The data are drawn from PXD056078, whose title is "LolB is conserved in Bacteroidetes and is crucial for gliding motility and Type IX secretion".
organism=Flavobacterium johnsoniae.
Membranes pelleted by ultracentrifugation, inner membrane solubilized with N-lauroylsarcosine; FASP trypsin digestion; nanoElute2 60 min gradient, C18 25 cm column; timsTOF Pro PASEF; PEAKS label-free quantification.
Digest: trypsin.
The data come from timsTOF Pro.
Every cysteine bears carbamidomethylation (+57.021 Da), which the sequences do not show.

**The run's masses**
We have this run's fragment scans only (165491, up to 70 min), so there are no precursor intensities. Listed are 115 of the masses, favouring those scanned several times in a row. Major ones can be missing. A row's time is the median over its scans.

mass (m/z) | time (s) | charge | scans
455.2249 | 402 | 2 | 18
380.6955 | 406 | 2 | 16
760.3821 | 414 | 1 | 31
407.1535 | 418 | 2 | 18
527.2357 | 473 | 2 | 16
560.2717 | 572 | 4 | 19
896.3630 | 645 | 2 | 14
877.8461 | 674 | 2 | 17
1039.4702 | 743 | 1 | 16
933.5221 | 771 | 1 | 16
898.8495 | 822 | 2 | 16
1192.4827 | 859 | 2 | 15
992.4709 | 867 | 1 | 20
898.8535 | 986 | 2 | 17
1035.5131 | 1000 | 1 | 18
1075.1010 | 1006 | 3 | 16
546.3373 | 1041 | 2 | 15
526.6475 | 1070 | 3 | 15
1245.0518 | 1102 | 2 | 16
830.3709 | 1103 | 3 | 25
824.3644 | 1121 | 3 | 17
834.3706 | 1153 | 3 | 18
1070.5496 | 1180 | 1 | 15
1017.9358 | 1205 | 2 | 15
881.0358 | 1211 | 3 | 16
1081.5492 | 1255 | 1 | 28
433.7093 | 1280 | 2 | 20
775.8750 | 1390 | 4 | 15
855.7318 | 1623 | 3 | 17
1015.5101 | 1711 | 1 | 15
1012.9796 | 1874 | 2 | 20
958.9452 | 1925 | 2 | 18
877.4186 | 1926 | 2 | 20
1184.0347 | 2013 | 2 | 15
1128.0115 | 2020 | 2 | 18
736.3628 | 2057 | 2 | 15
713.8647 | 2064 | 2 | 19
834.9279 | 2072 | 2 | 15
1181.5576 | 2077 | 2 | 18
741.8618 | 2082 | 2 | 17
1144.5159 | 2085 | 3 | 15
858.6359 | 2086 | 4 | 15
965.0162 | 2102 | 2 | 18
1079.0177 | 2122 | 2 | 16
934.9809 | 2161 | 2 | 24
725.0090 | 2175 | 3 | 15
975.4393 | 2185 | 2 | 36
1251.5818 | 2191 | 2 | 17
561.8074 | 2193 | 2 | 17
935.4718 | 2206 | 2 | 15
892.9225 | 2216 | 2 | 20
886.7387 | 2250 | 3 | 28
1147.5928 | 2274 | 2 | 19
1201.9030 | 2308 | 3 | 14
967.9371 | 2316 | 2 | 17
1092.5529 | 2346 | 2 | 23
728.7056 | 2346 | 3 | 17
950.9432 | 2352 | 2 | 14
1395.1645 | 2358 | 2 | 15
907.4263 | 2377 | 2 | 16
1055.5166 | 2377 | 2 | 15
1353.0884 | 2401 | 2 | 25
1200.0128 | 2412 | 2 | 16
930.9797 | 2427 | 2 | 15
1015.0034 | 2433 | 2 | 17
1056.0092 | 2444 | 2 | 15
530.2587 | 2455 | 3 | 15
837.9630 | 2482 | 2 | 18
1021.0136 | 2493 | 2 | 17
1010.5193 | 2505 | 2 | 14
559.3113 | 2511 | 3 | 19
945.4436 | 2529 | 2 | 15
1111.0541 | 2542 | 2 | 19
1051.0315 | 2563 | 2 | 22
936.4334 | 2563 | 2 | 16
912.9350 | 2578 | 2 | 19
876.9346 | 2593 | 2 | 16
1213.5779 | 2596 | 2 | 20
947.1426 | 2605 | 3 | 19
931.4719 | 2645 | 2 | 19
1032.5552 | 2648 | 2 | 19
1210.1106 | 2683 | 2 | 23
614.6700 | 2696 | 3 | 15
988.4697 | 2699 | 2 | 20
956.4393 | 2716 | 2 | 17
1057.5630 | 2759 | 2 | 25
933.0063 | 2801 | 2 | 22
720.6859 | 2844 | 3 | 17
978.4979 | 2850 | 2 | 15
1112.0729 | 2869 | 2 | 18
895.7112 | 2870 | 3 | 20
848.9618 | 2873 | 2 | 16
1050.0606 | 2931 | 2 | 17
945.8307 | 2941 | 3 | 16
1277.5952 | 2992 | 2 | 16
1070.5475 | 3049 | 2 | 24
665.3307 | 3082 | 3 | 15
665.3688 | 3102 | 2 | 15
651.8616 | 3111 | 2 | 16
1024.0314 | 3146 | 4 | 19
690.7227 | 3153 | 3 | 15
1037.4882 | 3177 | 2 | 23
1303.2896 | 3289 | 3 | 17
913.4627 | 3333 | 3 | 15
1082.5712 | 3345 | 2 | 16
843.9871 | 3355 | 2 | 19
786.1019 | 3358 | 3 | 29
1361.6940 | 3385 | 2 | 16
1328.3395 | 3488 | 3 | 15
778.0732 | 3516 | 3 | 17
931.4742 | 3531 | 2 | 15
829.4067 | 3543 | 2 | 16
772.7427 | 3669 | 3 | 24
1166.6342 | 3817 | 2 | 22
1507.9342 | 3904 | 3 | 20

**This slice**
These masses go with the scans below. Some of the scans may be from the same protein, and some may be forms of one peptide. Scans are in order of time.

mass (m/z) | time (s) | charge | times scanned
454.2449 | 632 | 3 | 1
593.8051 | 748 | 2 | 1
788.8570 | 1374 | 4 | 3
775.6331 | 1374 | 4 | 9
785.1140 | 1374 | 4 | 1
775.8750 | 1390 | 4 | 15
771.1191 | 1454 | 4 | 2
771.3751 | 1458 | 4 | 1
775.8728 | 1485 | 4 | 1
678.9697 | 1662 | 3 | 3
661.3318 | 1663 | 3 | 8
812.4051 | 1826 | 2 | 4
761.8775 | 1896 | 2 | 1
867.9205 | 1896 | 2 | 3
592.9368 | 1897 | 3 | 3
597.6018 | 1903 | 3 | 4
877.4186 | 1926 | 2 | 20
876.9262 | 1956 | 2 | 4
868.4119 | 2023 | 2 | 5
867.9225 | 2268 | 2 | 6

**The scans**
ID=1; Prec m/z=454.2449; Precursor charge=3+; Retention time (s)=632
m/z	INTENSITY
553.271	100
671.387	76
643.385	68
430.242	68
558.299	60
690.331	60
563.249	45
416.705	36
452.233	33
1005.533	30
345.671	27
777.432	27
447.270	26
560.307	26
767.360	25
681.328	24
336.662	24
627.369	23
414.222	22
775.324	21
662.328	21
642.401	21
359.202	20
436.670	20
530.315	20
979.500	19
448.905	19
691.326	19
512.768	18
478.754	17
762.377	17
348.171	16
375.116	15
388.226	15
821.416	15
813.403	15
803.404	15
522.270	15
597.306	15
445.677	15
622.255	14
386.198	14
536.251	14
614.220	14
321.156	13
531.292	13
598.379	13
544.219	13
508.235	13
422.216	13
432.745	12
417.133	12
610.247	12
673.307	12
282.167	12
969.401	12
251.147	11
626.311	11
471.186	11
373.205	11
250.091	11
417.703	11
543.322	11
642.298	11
Annotation: y3 +NYR 452.233 | y4 +T 553.271 | y5 +H 690.331 | y5²⁺ 345.671 | y6 +I 803.404 | b3 +RTT 359.202 | b4 +A 430.242 | b5 +Q 558.299 | b6 +I 671.387 | y2-NH3 321.156 | y4-NH3 536.251 | y5-NH3 673.307 | y5-H2O²⁺ 336.662 | b9-H2O 1005.533 | a6 643.385
Candidate sequences:
* RTTAQIHTNYR [0.99]

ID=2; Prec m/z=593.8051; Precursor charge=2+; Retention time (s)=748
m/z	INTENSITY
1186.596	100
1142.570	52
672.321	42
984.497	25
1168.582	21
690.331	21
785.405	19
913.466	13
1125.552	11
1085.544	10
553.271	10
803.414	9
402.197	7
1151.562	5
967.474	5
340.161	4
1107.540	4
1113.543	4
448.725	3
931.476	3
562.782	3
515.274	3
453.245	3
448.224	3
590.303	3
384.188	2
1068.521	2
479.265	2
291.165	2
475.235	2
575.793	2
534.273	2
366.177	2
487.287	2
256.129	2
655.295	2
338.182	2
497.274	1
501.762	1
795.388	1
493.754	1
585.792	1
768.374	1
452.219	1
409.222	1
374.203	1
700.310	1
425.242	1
Annotation: y2 +YR 338.182 | y3 +N 452.219 | y5 +HT(-18.01) 672.321 | y6 +I 785.405 | y7 +Q 913.466 | y8 +A 984.497 | y9 +T 1085.544 | b4 402.197 | b5 +I 515.274 | y5-NH3 655.295 | y6-NH3 768.374 | y7-H2O²⁺ 448.224 | y7-NH3²⁺ 448.725 | y8-NH3 967.474 | y9-NH3 1068.521 | y9-H2O²⁺ 534.273 | b3-H2O 256.129 | b4-H2O 384.188 | b5-H2O 497.274 | a4 374.203 | a5 487.287 | precursor 1186.596
Candidate sequences:
* TTAQIHT(-18.01)NYR [0.35]
* another sequence or form [0.65]

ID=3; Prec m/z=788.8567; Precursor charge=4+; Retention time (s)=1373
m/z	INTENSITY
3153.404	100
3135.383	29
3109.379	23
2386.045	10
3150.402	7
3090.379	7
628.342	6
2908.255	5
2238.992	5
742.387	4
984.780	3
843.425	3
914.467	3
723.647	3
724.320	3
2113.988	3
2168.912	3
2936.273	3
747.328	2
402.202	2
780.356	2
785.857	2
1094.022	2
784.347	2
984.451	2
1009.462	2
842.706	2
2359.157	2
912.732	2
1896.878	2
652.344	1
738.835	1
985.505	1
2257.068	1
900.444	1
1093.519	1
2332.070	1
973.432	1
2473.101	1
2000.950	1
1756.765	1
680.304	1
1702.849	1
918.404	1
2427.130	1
Annotation: nothing assigned
Candidate sequences: unidentified

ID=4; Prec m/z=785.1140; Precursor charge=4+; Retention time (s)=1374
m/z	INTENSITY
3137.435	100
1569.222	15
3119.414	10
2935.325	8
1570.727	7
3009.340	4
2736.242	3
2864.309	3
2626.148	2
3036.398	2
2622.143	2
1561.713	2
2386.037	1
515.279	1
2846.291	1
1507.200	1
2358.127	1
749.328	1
Annotation: y25 2736.242 | y26 +Q 2864.309 | y27 +A 2935.325 | y28 +T 3036.398 | b5 515.279 | y26-H2O 2846.291 | precursor²⁺ 1569.222 | precursor 3137.435
Candidate sequences:
* TTAQIHTNYRDGLDVNSNNAATNPNGVNK plus a calcium ion in place of two protons (+37.947 Da), site not determined [0.40]
* another sequence or form [0.60]

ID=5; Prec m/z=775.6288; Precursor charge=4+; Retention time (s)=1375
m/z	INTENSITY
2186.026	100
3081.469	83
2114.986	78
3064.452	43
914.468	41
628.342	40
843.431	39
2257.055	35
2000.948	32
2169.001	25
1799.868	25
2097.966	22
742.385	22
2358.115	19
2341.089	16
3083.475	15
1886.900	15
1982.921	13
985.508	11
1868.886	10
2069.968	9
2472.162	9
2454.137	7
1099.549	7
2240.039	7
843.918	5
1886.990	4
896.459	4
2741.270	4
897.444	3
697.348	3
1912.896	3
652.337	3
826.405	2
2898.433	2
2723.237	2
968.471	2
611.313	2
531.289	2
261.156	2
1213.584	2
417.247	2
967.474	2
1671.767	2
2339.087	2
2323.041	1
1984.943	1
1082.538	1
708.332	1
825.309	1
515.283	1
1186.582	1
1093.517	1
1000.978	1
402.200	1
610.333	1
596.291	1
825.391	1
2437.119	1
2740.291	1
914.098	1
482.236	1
Annotation: y2 +NK 261.156 | y4 +GV 417.247 | y5 +N 531.289 | y6 +P 628.342 | y7 +N 742.385 | y8 +T 843.431 | y9 +A 914.468 | y10 +A 985.508 | y11 +N 1099.549 | y12 +N 1213.584 | b4 402.200 | b5 +I 515.283 | b6 +H 652.337 | b10 1186.582 | b16 1799.868 | b17 +S 1886.900 | b18 +N 2000.948 | b18²⁺ 1000.978 | b19 +N 2114.986 | b20 +A 2186.026 | b20²⁺ 1093.517 | b21 +A 2257.055 | b22 +T 2358.115 | b23 +N 2472.162 | b26 +PNG 2740.291 | b26³⁺ 914.098 | y6-NH3 611.313 | y8-NH3 826.405 | y9-H2O 896.459 | y9-NH3 897.444 | y10-NH3 968.471 | y11-NH3 1082.538 | b17-H2O 1868.886 | b18-H2O 1982.921 | b19-NH3 2097.966 | b20-NH3 2169.001 | b21-NH3 2240.039 | b22-NH3 2341.089 | b23-H2O 2454.137 | b26-NH3 2723.237 | internal PNGVN 482.236
Candidate sequences:
* TTAQIHTNYRDGLDVNSNNAATNPNGVNK [0.99]

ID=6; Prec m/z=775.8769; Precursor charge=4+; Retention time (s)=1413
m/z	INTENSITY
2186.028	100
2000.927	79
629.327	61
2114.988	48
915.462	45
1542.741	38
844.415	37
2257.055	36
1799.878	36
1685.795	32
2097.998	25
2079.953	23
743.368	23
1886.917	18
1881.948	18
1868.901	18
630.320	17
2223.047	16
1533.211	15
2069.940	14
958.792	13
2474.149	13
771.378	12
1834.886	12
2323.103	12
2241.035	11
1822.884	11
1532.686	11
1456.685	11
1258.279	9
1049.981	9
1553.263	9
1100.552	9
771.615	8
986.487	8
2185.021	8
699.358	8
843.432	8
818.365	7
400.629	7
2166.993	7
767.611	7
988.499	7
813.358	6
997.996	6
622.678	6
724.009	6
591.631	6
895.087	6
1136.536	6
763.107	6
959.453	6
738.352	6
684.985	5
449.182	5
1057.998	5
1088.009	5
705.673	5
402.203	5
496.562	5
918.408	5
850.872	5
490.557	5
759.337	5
Relative to scan 5, the neutral mass is about 0.99 Da heavier. The peaks in common include that scan's b4, b16, b17, b18, b19, b20 and b21. Shifted by that mass: that scan's y6 to 629.327, y7 to 743.368, y8 to 844.415, y9 to 915.462, y10 to 986.487.
Annotation: y6 629.327 | y7 +N 743.368 | y8 +T 844.415 | y9 +A 915.462 | y10 +A 986.487 | y11 +N 1100.552 | b4 402.203 | b15 1685.795 | b15²⁺ 843.432 | b16 +N 1799.878 | b17 +S 1886.917 | b18 +N 2000.927 | b19 +N 2114.988 | b19²⁺ 1057.998 | b19³⁺ 705.673 | b20 +A 2186.028 | b21 +A 2257.055 | b17-H2O 1868.901 | b19-NH3 2097.998 | precursor-H2O⁴⁺ 771.378 | precursor-NH3⁴⁺ 771.615
Candidate sequences:
* TTAQIHTNYRDGLDVNSNNAATNPN(+0.98)GVNK [0.70]
* TTAQIHTNYRDGLDVNSNNAATNPNGVN(+0.98)K [0.15]
The doubt is over which residue is modified.

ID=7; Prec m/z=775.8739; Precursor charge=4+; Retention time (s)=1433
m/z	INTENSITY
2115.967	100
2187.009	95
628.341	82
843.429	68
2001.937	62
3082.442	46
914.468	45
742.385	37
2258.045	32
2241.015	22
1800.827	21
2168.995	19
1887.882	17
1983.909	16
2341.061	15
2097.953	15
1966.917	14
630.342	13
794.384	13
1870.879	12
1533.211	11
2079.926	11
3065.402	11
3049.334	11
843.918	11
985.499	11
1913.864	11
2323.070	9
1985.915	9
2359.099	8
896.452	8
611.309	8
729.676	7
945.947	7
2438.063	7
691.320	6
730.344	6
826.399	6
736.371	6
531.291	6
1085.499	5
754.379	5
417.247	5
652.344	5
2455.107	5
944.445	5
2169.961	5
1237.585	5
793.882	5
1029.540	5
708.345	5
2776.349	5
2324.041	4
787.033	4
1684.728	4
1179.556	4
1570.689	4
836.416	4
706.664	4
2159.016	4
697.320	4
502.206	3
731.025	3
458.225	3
Compared with scan 5, this peptide measures about 0.98 Da heavier. Recurring here: scan 5's b6, y4, y5, y6, y7, y8, y9 and y10. Shifted by that mass: that scan's b16 to 1800.827, b17 to 1887.882, b18 to 2001.937, b19 to 2115.967, b20 to 2187.009.
Annotation: y4 417.247 | y5 +N 531.291 | y6 +P 628.341 | y7 +N 742.385 | y8 +T 843.429 | y9 +A 914.468 | y10 +A 985.499 | b6 652.344 | b13²⁺ 736.371 | b14²⁺ +D 793.882 | b16 +VN(+0.98) 1800.827 | b17 +S 1887.882 | b17²⁺ 944.445 | b18 +N 2001.937 | b19 +N 2115.967 | b20 +A 2187.009 | b20³⁺ 729.676 | b21 +A 2258.045 | b22 +T 2359.099 | b22³⁺ 787.033 | y6-NH3 611.309 | y8-NH3 826.399 | y9-H2O 896.452 | b17-NH3 1870.879 | b18-H2O 1983.909 | b19-H2O 2097.953 | b20-H2O 2168.995 | b20-NH3 2169.961 | b20-NH3²⁺ 1085.499 | b21-NH3 2241.015 | b22-H2O 2341.061 | b23-H2O 2455.107 | a20 2159.016
Candidate sequences:
* TTAQIHTNYRDGLDVN(+0.98)SNNAATNPNGVNK [0.55]
* TTAQIHTN(+0.98)YRDGLDVNSNNAATNPNGVNK [0.10]
* another sequence or form [0.35]
The doubt is over which residue is modified.

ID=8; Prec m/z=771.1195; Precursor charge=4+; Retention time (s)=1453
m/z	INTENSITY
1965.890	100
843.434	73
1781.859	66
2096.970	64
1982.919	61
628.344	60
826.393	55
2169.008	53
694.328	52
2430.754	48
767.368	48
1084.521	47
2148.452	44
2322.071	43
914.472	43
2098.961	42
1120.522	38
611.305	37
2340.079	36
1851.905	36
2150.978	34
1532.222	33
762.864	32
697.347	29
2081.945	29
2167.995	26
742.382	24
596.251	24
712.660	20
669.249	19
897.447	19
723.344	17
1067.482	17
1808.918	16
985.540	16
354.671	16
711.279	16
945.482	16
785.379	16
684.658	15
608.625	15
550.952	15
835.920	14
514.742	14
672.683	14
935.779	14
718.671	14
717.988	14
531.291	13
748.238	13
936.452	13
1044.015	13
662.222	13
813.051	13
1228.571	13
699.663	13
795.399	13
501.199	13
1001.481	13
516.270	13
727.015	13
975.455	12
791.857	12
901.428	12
Annotation: y5 531.291 | y6 +P 628.344 | y7 +N 742.382 | y8 +T 843.434 | y9 +A 914.472 | b16 1781.859 | b18 +SN 1982.919 | b19 +N 2096.970 | b19³⁺ 699.663 | b20 +A 2167.995 | b20²⁺ 1084.521 | b20³⁺ 723.344 | b22 +AT 2340.079 | y6-NH3 611.305 | y8-NH3 826.393 | y9-NH3 897.447 | b18-NH3 1965.890 | b20-NH3 2150.978 | b22-H2O 2322.071 | b20 iso1 2169.008
Candidate sequences:
* T(-18.01)TAQIHTNYRDGLDVNSNNAATNPNGVNK [0.05]
* TT(-18.01)AQIHTNYRDGLDVNSNNAATNPNGVNK [0.05]
* TTAQIHT(-18.01)NYRDGLDVNSNNAATNPNGVNK [0.05]
* TTAQIHTNYRDGLD(-18.01)VNSNNAATNPNGVNK [0.05]
* another sequence or form [0.80]
The doubt is over which residue is modified.

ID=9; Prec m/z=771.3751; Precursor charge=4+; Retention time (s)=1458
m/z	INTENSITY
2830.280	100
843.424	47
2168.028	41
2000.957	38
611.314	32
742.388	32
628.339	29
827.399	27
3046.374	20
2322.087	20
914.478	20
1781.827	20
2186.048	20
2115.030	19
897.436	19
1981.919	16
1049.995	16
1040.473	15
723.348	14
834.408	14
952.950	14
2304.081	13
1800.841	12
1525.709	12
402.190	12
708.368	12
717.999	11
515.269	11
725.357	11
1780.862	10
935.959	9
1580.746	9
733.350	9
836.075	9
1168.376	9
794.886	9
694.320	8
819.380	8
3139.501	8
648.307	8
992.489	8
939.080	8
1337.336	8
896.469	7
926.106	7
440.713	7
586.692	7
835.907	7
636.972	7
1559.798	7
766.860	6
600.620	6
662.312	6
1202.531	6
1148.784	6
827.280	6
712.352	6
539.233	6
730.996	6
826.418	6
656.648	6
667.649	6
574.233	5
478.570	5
Annotation: nothing assigned
Candidate sequences: unidentified

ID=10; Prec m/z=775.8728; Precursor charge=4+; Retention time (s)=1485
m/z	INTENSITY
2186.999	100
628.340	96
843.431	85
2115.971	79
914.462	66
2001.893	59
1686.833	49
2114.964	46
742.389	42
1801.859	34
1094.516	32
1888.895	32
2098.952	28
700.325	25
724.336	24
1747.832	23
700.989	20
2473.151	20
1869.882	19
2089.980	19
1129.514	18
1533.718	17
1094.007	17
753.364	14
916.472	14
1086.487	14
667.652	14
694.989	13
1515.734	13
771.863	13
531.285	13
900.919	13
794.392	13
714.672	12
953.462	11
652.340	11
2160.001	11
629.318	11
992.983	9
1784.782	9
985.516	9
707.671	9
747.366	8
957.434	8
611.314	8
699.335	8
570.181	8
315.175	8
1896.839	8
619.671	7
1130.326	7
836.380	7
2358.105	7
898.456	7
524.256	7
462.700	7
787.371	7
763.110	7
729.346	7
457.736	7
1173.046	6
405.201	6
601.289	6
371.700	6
Annotation: y5 531.285 | y6 +P 628.340 | y7 +N 742.389 | y7²⁺ 371.700 | y8 +T 843.431 | y9 +A 914.462 | y9²⁺ 457.736 | y10 +A 985.516 | b6 652.340 | b16²⁺ 900.919 | b18 +SN 2001.893 | b19 +N 2115.971 | b20 +A 2186.999 | b20²⁺ 1094.007 | b21²⁺ +A 1129.514 | b21³⁺ 753.364 | b23 +TN 2473.151 | y6-NH3 611.314 | y14-H2O²⁺ 699.335 | y19-H2O 1896.839 | b17-H2O 1869.882 | b19-NH3 2098.952 | b20²⁺ iso1 1094.516
Candidate sequences:
* TTAQIHTNYRDGLDVN(+0.98)SNNAATNPNGVNK [0.40]
* TTAQIHTN(+0.98)YRDGLDVNSNNAATNPNGVNK [0.35]
* another sequence or form [0.25]
The doubt is over which residue is modified.

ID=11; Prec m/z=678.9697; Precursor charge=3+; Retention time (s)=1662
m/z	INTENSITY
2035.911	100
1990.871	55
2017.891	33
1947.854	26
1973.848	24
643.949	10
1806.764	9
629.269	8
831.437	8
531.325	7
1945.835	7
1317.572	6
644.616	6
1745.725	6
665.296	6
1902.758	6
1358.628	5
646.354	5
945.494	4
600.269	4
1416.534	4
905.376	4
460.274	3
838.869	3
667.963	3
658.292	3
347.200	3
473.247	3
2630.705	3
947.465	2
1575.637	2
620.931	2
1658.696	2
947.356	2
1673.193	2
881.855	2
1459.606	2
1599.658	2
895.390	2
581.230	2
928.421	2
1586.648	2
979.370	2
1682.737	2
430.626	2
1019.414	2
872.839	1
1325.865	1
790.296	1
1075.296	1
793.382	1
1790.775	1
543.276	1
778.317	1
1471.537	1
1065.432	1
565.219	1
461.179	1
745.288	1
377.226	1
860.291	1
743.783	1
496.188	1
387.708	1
Annotation: y3 +ATR 347.200 | y5 +AL 531.325 | y6 +D 646.354 | y7²⁺ +Q 387.708 | y8 +G 831.437 | y9 +N 945.494 | y9²⁺ 473.247 | y15²⁺ 838.869 | b8²⁺ 496.188 | b14 1575.637 | y15-H2O 1658.696 | b5-H2O 543.276 | b13-H2O²⁺ 743.783
Candidate sequences:
* TKETTEFTVNGQDALATR plus an iron(III) ion in place of three protons (+52.911 Da), site not determined [0.40]
* another sequence or form [0.60]

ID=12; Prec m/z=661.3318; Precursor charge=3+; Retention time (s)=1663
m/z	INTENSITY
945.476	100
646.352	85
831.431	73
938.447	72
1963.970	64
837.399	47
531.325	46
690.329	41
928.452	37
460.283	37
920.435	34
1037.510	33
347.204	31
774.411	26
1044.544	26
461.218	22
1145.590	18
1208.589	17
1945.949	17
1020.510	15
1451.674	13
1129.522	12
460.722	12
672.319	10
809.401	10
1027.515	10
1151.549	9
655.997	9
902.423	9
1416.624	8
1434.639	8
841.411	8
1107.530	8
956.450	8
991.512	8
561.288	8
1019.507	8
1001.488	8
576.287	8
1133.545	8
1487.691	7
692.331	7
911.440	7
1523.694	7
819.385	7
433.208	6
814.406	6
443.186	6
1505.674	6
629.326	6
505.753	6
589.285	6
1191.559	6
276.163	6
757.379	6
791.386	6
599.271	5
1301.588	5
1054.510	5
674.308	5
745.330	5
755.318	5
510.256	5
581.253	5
Annotation: y2 +TR 276.163 | y3 +A 347.204 | y4 +L 460.283 | y5 +A 531.325 | y6 +D 646.352 | y7 +Q 774.411 | y8 +G 831.431 | y9 +N 945.476 | y10 +V 1044.544 | y11 +T 1145.590 | b5 561.288 | b6 +E 690.329 | b7 +F 837.399 | b8 +T 938.447 | b9 +V 1037.510 | b10 +N 1151.549 | b10²⁺ 576.287 | b11 +G 1208.589 | b13 +QD 1451.674 | y6-NH3 629.326 | y7-NH3 757.379 | y8-NH3 814.406 | y9-NH3 928.452 | y10-NH3 1027.515 | b6-H2O 672.319 | b7-H2O 819.385 | b8-H2O 920.435 | b8-H2O²⁺ 460.722 | b8-NH3²⁺ 461.218 | b9-H2O 1019.507 | b9-H2O²⁺ 510.256 | b10-H2O 1133.545 | b11-NH3 1191.559 | b13-NH3 1434.639 | b14-NH3 1505.674 | a7 809.401
Candidate sequences:
* TKETTEFTVNGQDALATR [0.99]

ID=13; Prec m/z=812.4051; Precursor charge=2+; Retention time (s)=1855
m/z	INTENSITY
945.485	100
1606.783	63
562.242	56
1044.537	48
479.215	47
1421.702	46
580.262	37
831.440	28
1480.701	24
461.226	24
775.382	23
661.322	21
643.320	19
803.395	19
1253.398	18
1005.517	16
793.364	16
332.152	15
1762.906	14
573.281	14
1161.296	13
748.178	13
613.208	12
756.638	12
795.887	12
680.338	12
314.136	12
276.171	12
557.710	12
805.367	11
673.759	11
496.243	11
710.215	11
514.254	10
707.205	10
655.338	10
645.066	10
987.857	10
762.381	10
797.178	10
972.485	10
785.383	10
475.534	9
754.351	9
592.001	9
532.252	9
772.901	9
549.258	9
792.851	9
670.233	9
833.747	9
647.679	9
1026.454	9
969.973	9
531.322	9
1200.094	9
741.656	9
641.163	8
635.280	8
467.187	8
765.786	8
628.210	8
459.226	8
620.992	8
Relative to scan 12, this peptide measures about 358.18 Da lighter. Shared peaks include scan 12's y2, y5, y8, y9 and y10. Moved by the same mass: scan 12's b7 to 479.215 (b4 here), b8 to 580.262 (b5 here), b10 to 793.364 (b7 here).
Annotation: y2 +TR 276.171 | y5 +ALA 531.322 | y8 +GQD 831.440 | y9 +N 945.485 | y10 +V 1044.537 | y13 +EFT 1421.702 | b4 479.215 | b5 +T 580.262 | b7 +VN 793.364 | y10-NH3²⁺ 514.254 | b3-H2O 314.136 | b5-H2O 562.242 | b6-H2O 661.322 | precursor-H2O²⁺ 803.395
Candidate sequences:
* TTEFTVNGQDALATR [0.99]

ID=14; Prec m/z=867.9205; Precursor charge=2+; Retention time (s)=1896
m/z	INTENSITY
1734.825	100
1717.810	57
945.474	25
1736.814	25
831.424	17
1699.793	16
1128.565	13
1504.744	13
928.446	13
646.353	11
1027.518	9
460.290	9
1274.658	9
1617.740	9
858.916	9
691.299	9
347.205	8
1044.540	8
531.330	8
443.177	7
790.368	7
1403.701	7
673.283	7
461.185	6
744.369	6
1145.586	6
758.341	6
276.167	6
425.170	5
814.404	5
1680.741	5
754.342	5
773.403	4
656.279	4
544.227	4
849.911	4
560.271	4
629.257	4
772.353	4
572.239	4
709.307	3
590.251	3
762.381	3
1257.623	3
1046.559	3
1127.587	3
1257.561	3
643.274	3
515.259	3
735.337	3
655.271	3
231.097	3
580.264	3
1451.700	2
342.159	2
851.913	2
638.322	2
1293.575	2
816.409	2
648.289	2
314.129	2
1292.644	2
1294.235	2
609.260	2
Relative to scan 13, the neutral mass is about 111.03 Da heavier. Recurring here: scan 13's y2, y5, y8, y9 and y10. Shifted by that mass: that scan's b4 to 590.251 (b5 here), b5 to 691.299 (b6 here).
Annotation: y2 +TR 276.167 | y3 +A 347.205 | y4 +L 460.290 | y5 +A 531.330 | y6 +D 646.353 | y8 +GQ 831.424 | y9 +N 945.474 | y10 +V 1044.540 | y11 +T 1145.586 | y12 +F 1292.644 | y13 +E(-18.01) 1403.701 | y14 +T 1504.744 | b2 +ET 231.097 | b4 +TE(-18.01) 443.177 | b5 +F 590.251 | b6 +T 691.299 | b7 +V 790.368 | y8-NH3 814.404 | y9-NH3 928.446 | y10-NH3 1027.518 | y11-H2O 1127.587 | y11-NH3 1128.565 | y12-H2O 1274.658 | y12-NH3²⁺ 638.322 | y14-NH3²⁺ 744.369 | b3-H2O 314.129 | b4-H2O 425.170 | b5-H2O 572.239 | b6-H2O 673.283 | b7-H2O 772.353 | b12-H2O 1257.561 | precursor-H2O²⁺ 858.916 | precursor 1734.825
Candidate sequences:
* ETTE(-18.01)FTVNGQDALATR [0.60]
* ETT(-18.01)EFTVNGQDALATR [0.10]
* ETTEFT(-18.01)VNGQDALATR [0.05]
* another sequence or form [0.25]
The doubt is over which residue is modified.

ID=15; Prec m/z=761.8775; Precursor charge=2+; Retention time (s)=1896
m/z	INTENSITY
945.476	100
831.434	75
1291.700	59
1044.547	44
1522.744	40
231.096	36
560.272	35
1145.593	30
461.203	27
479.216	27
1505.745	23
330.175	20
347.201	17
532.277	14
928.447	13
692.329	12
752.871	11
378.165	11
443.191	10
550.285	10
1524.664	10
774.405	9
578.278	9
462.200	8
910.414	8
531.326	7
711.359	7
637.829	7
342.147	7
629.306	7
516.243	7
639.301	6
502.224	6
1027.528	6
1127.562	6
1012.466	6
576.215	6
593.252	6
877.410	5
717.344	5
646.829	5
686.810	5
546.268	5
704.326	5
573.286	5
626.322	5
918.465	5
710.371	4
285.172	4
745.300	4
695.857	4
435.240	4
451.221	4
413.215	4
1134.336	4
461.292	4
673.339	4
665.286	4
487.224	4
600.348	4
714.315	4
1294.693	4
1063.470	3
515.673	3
Relative to scan 13, the neutral mass is about 101.06 Da lighter. Shared peaks include that scan's y5, y8, y9 and y10. Shifted by that mass: scan 13's b4 to 378.165 (b3 here), b5 to 479.216 (b4 here).
Annotation: y3 +ATR 347.201 | y5 +AL 531.326 | y7 +QD 774.405 | y8 +G 831.434 | y9 +N 945.476 | y10 +V 1044.547 | y11 +T 1145.593 | y12²⁺ +F 646.829 | y13²⁺ +E 711.359 | b2 +TE 231.096 | b3 +F 378.165 | b4 +T 479.216 | b5 +V 578.278 | b6 +N 692.329 | b8 +GQ 877.410 | b10 +DA 1063.470 | y3-NH3 330.175 | y9-NH3 928.447 | y10-NH3 1027.528 | y11-H2O 1127.562 | y12-H2O²⁺ 637.829 | b4-H2O 461.203 | b5-H2O 560.272 | a4 451.221 | a5 550.285 | precursor-H2O²⁺ 752.871 | precursor 1522.744
Candidate sequences:
* TEFTVNGQDALATR [0.99]

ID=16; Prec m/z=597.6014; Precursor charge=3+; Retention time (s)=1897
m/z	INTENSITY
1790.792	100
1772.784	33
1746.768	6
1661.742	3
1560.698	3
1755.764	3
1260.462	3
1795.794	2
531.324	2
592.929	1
Annotation: y5 531.324 | y14 1560.698 | y15 +T 1661.742 | b11 1260.462 | precursor 1790.792
Candidate sequences:
* ETTEFTVNGQDALATR, carrying a calcium ion in place of two protons (+37.947 Da) at an undetermined site [0.40]
* another sequence or form [0.60]

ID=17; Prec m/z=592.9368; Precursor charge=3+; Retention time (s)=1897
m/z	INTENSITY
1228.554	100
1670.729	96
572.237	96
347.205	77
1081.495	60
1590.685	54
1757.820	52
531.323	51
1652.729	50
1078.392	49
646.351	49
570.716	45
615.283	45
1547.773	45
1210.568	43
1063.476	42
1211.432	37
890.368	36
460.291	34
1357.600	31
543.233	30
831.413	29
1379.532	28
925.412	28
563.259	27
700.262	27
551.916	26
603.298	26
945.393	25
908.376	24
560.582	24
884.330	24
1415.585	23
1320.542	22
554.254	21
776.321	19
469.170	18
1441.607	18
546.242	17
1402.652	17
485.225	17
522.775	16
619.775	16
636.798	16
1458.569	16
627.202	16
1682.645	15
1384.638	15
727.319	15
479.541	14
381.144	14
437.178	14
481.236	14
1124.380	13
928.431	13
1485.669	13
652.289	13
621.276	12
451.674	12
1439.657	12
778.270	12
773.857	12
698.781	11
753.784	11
Annotation: y3 +ATR 347.205 | y4 +L 460.291 | y5 +A 531.323 | y9²⁺ 485.225 | y14²⁺ 773.857 | y6-H2O 652.289
Candidate sequences:
* ETTEFTVNGQDALATR with an aluminium ion in place of three protons (+23.958 Da) (unlocalised) [0.40]
* another sequence or form [0.60]

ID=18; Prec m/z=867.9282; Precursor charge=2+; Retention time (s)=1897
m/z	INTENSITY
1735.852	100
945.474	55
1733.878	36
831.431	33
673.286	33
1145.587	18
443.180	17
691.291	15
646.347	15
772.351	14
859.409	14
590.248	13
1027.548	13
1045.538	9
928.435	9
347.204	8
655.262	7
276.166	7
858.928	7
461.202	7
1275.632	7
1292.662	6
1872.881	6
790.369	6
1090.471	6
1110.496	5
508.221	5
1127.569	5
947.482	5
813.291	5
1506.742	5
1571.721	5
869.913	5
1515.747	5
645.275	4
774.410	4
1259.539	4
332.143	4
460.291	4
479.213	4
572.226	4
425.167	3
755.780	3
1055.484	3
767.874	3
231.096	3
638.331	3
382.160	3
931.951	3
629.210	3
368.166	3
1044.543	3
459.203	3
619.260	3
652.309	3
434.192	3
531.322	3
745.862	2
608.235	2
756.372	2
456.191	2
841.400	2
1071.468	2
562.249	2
Compared with scan 13, the neutral mass is about 111.05 Da heavier. Recurring here: scan 13's y2, y5, y8, y9 and y10. Moved by the same mass: that scan's b4 to 590.248 (b5 here).
Annotation: y2 +TR 276.166 | y3 +A 347.204 | y4 +L 460.291 | y5 +A 531.322 | y6 +D 646.347 | y7 +Q 774.410 | y8 +G 831.431 | y9 +N 945.474 | y10 +V 1044.543 | y11 +T 1145.587 | y12 +F 1292.662 | b2 +ET 231.096 | b3 +T 332.143 | b4 +E(-18.01) 443.180 | b5 +F 590.248 | b6 +T 691.291 | b7 +V 790.369 | y9-NH3 928.435 | y11-H2O 1127.569 | y12-NH3 1275.632 | y12-NH3²⁺ 638.331 | b4-H2O 425.167 | b5-H2O 572.226 | b6-H2O 673.286 | b7-H2O 772.351 | b10-H2O 1071.468 | a5 562.249 | precursor-H2O²⁺ 858.928 | precursor-NH3²⁺ 859.409 | internal TTE(-18.01)F 461.202
Candidate sequences:
* ETTE(-18.01)FTVNGQDALATR [0.75]
* ETT(-18.01)EFTVNGQDALATR [0.15]
* another sequence or form [0.10]
The doubt is over which residue is modified.

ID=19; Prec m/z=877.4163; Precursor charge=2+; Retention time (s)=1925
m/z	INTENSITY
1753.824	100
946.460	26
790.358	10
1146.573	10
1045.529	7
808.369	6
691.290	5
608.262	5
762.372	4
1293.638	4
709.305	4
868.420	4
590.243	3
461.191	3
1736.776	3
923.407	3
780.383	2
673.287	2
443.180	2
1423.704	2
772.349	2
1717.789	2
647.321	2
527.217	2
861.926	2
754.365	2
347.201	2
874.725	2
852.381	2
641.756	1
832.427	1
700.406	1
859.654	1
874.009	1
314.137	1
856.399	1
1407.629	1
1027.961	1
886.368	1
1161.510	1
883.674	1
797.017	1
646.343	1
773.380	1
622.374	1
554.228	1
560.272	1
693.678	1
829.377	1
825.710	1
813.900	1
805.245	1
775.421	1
Compared with scan 12, this peptide measures about 228.16 Da lighter. Shared peaks include scan 12's y3 and y6. Moved by the same mass: that scan's b10 to 923.407 (b8 here).
Annotation: y3 +ATR 347.201 | y6 +DAL 646.343 | y9 +N(+0.98)GQ 946.460 | y10 +V 1045.529 | y11 +T 1146.573 | y12 +F 1293.638 | y12²⁺ 647.321 | y14²⁺ +TE 762.372 | b4 461.191 | b5 +F 608.262 | b6 +T 709.305 | b7 +V 808.369 | b8 +N(+0.98) 923.407 | b13 1407.629 | b3-H2O 314.137 | b4-H2O 443.180 | b5-H2O 590.243 | b6-H2O 691.290 | b7-H2O 790.358 | a7 780.383 | precursor-H2O²⁺ 868.420 | precursor 1753.824
Candidate sequences:
* ETTEFTVN(+0.98)GQDALATR [0.80]
* ETTEFTVNGQ(+0.98)DALATR [0.15]
The doubt is over which residue is modified.

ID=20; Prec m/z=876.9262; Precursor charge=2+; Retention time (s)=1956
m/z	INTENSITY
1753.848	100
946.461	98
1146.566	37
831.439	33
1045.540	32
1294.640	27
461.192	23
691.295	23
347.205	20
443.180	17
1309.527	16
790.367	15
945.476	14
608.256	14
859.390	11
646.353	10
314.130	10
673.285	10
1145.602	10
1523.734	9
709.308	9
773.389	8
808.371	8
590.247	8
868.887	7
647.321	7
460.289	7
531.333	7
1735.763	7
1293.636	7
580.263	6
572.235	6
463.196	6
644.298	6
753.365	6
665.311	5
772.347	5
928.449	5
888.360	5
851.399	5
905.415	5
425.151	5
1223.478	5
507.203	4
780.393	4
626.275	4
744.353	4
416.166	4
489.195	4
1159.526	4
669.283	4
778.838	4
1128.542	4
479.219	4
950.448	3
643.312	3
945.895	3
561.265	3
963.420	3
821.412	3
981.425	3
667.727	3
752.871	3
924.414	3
Against scan 13, this peptide measures about 129.04 Da heavier. The peaks in common include scan 13's y5, y8 and y9. Shifted by that mass: scan 13's b4 to 608.256 (b5 here), b5 to 709.308 (b6 here).
Annotation: y3 +ATR 347.205 | y4 +L 460.289 | y5 +A 531.333 | y6 +D 646.353 | y8 +GQ 831.439 | y9 +N 945.476 | y11 +TV 1145.602 | b4 461.192 | b5 +F 608.256 | b6 +T 709.308 | b7 +V 808.371 | y9-NH3 928.449 | y11-NH3 1128.542 | y14-H2O²⁺ 752.871 | y14-NH3²⁺ 753.365 | b3-H2O 314.130 | b4-H2O 443.180 | b5-H2O 590.247 | b6-H2O 691.295 | b7-H2O 790.367 | a5 580.263 | internal TTEF 479.219
Candidate sequences:
* ETTEFTVNGQDALATR [0.99]

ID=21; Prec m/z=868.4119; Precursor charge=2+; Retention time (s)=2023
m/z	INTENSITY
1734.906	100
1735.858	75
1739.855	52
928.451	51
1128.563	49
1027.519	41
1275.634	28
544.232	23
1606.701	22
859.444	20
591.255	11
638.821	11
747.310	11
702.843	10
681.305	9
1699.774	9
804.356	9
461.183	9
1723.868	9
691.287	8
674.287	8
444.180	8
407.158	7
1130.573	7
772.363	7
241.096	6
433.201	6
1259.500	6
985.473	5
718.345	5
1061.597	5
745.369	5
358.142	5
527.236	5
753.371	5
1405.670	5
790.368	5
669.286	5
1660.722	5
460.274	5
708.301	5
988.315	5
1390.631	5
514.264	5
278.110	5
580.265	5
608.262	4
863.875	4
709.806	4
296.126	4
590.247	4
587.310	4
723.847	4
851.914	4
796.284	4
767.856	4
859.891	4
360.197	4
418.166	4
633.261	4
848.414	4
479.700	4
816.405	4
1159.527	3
Annotation: y9 928.451 | y10 +V 1027.519 | y10²⁺ 514.264 | y11 +T 1128.563 | y12 +F 1275.634 | y13²⁺ +E 702.843 | y14²⁺ +T 753.371 | b5 608.262 | b5-H2O 590.247 | b7-H2O 790.368 | b12-NH3 1259.500 | a5 580.265 | precursor-NH3²⁺ 859.891
Candidate sequences:
* ETTEFTVN(-17.03)GQDALATR [0.25]
* ETTEFTVNGQ(-17.03)DALATR [0.15]
* another sequence or form [0.60]
The doubt is over which residue is modified.

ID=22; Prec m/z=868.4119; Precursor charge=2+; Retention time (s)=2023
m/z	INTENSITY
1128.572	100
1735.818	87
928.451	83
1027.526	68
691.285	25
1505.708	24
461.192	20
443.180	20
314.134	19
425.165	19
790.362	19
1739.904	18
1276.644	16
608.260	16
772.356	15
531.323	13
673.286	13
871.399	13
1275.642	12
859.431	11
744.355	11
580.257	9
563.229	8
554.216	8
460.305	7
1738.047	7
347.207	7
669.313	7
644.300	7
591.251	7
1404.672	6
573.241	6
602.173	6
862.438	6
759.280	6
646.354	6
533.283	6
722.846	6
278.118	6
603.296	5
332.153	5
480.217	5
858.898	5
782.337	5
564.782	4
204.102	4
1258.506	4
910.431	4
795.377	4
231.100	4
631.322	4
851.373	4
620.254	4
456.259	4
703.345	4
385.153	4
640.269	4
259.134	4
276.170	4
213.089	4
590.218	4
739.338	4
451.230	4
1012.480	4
Annotation: y2 +TR 276.170 | y3 +A 347.207 | y5 +AL 531.323 | y6 +D 646.354 | y9 +N(-17.03)GQ 928.451 | y10 +V 1027.526 | y11 +T 1128.572 | y11²⁺ 564.782 | y12 +F 1275.642 | y13 +E 1404.672 | y14 +T 1505.708 | b2 +ET 231.100 | b3 +T 332.153 | b4 +E 461.192 | b5 +F 608.260 | y9-H2O 910.431 | y14-H2O²⁺ 744.355 | y15-NH3²⁺ 795.377 | b2-H2O 213.089 | b3-H2O 314.134 | b4-H2O 443.180 | b6-H2O 691.285 | b7-H2O 790.362 | b12-H2O 1258.506 | precursor 1735.818 | y12 iso1 1276.644
Candidate sequences:
* ETTEFTVN(-17.03)GQDALATR [0.50]
* ETTEFTVNGQ(-17.03)DALATR [0.25]
* another sequence or form [0.25]
The doubt is over which residue is modified.

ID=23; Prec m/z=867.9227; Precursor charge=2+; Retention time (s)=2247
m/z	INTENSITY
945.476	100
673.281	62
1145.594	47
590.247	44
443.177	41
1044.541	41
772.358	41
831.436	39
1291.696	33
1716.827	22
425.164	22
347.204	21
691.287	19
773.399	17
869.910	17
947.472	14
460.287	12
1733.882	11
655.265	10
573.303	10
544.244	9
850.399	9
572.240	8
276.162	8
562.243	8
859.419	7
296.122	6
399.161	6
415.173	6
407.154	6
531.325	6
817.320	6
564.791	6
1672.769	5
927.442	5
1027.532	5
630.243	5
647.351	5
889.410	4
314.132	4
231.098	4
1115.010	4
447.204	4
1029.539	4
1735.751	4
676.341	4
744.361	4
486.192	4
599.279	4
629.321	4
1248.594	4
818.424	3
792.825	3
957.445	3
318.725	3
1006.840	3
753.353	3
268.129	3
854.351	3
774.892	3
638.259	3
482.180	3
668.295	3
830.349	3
Compared with scan 20, the neutral mass is about 18.01 Da lighter. The peaks in common include scan 20's y3, y4, y5, y8, y9 and y11. Shifted by that mass: scan 20's b4 to 443.177, b5 to 590.247, b6 to 691.287.
Annotation: y2 +TR 276.162 | y3 +A 347.204 | y4 +L 460.287 | y5 +A 531.325 | y8 +GQD 831.436 | y9 +N 945.476 | y10 +V 1044.541 | y11 +T 1145.594 | y11²⁺ 573.303 | b2 +ET 231.098 | b3 +T(-18.01) 314.132 | b4 +E 443.177 | b5 +F 590.247 | b6 +T 691.287 | y6-NH3 629.321 | y10-NH3 1027.532 | y11-NH3²⁺ 564.791 | y14-NH3²⁺ 744.361 | b3-H2O 296.122 | b4-H2O 425.164 | b5-H2O 572.240 | b6-H2O 673.281 | b7-H2O 772.358
Candidate sequences:
* ETT(-18.01)EFTVNGQDALATR [0.80]
* another sequence or form [0.20]

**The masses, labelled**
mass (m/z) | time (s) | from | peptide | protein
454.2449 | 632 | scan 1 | RTTAQIHTNYR | Outer membrane protein beta-barrel domain-containing protein (A5FKD0)
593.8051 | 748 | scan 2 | TTAQIHT(-18.01)NYR (only a guess) | Outer membrane protein beta-barrel domain-containing protein (A5FKD0), if the peptide is right
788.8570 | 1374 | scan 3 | unassigned | -
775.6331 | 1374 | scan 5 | TTAQIHTNYRDGLDVNSNNAATNPNGVNK | Outer membrane protein beta-barrel domain-containing protein (A5FKD0)
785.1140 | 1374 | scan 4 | TTAQIHTNYRDGLDVNSNNAATNPNGVNK with a calcium ion in place of two protons (+37.947 Da); the site is not settled (only a guess) | Outer membrane protein beta-barrel domain-containing protein (A5FKD0), if the peptide is right
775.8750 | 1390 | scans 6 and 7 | TTAQIHTNYRDGLDVNSNNAATNPN(+0.98)GVNK (site uncertain) | Outer membrane protein beta-barrel domain-containing protein (A5FKD0)
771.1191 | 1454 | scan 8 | T(-18.01)TAQIHTNYRDGLDVNSNNAATNPNGVNK (only a guess) | Outer membrane protein beta-barrel domain-containing protein (A5FKD0), if the peptide is right
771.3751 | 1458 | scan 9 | unassigned | -
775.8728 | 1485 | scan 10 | TTAQIHTNYRDGLDVN(+0.98)SNNAATNPNGVNK (only a guess) | Outer membrane protein beta-barrel domain-containing protein (A5FKD0), if the peptide is right
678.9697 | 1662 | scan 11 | TKETTEFTVNGQDALATR plus an iron(III) ion in place of three protons (+52.911 Da), site not determined (only a guess) | Outer membrane protein beta-barrel domain-containing protein (A5FKD0), if the peptide is right
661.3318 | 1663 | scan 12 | TKETTEFTVNGQDALATR | Outer membrane protein beta-barrel domain-containing protein (A5FKD0)
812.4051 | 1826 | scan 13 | TTEFTVNGQDALATR | Outer membrane protein beta-barrel domain-containing protein (A5FKD0)
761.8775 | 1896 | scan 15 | TEFTVNGQDALATR | Outer membrane protein beta-barrel domain-containing protein (A5FKD0)
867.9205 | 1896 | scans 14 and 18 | ETTE(-18.01)FTVNGQDALATR (site uncertain) | Outer membrane protein beta-barrel domain-containing protein (A5FKD0)
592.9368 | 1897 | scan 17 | ETTEFTVNGQDALATR, carrying an aluminium ion in place of three protons (+23.958 Da) at an undetermined site (only a guess) | Outer membrane protein beta-barrel domain-containing protein (A5FKD0), if the peptide is right
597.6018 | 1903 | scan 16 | ETTEFTVNGQDALATR with a calcium ion in place of two protons (+37.947 Da) (unlocalised) (only a guess) | Outer membrane protein beta-barrel domain-containing protein (A5FKD0), if the peptide is right
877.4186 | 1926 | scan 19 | ETTEFTVN(+0.98)GQDALATR (site uncertain) | Outer membrane protein beta-barrel domain-containing protein (A5FKD0)
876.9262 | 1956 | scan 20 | ETTEFTVNGQDALATR | Outer membrane protein beta-barrel domain-containing protein (A5FKD0)
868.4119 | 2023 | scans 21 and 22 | ETTEFTVN(-17.03)GQDALATR (only a guess) | Outer membrane protein beta-barrel domain-containing protein (A5FKD0), if the peptide is right
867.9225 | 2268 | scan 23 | ETT(-18.01)EFTVNGQDALATR (uncertain) | Outer membrane protein beta-barrel domain-containing protein (A5FKD0), if the peptide is right

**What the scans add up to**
- Scans 1, 5, 6, 12, 13, 15, 18, 19 and 20: 6 peptides of Outer membrane protein beta-barrel domain-containing protein (Fjoh_1311, A5FKD0). These scans cover residues 236-282 of its 308 residues. Scans 2, 4, 7, 8, 10, 11, 14, 16, 17, 21, 22 and 23 may belong here too.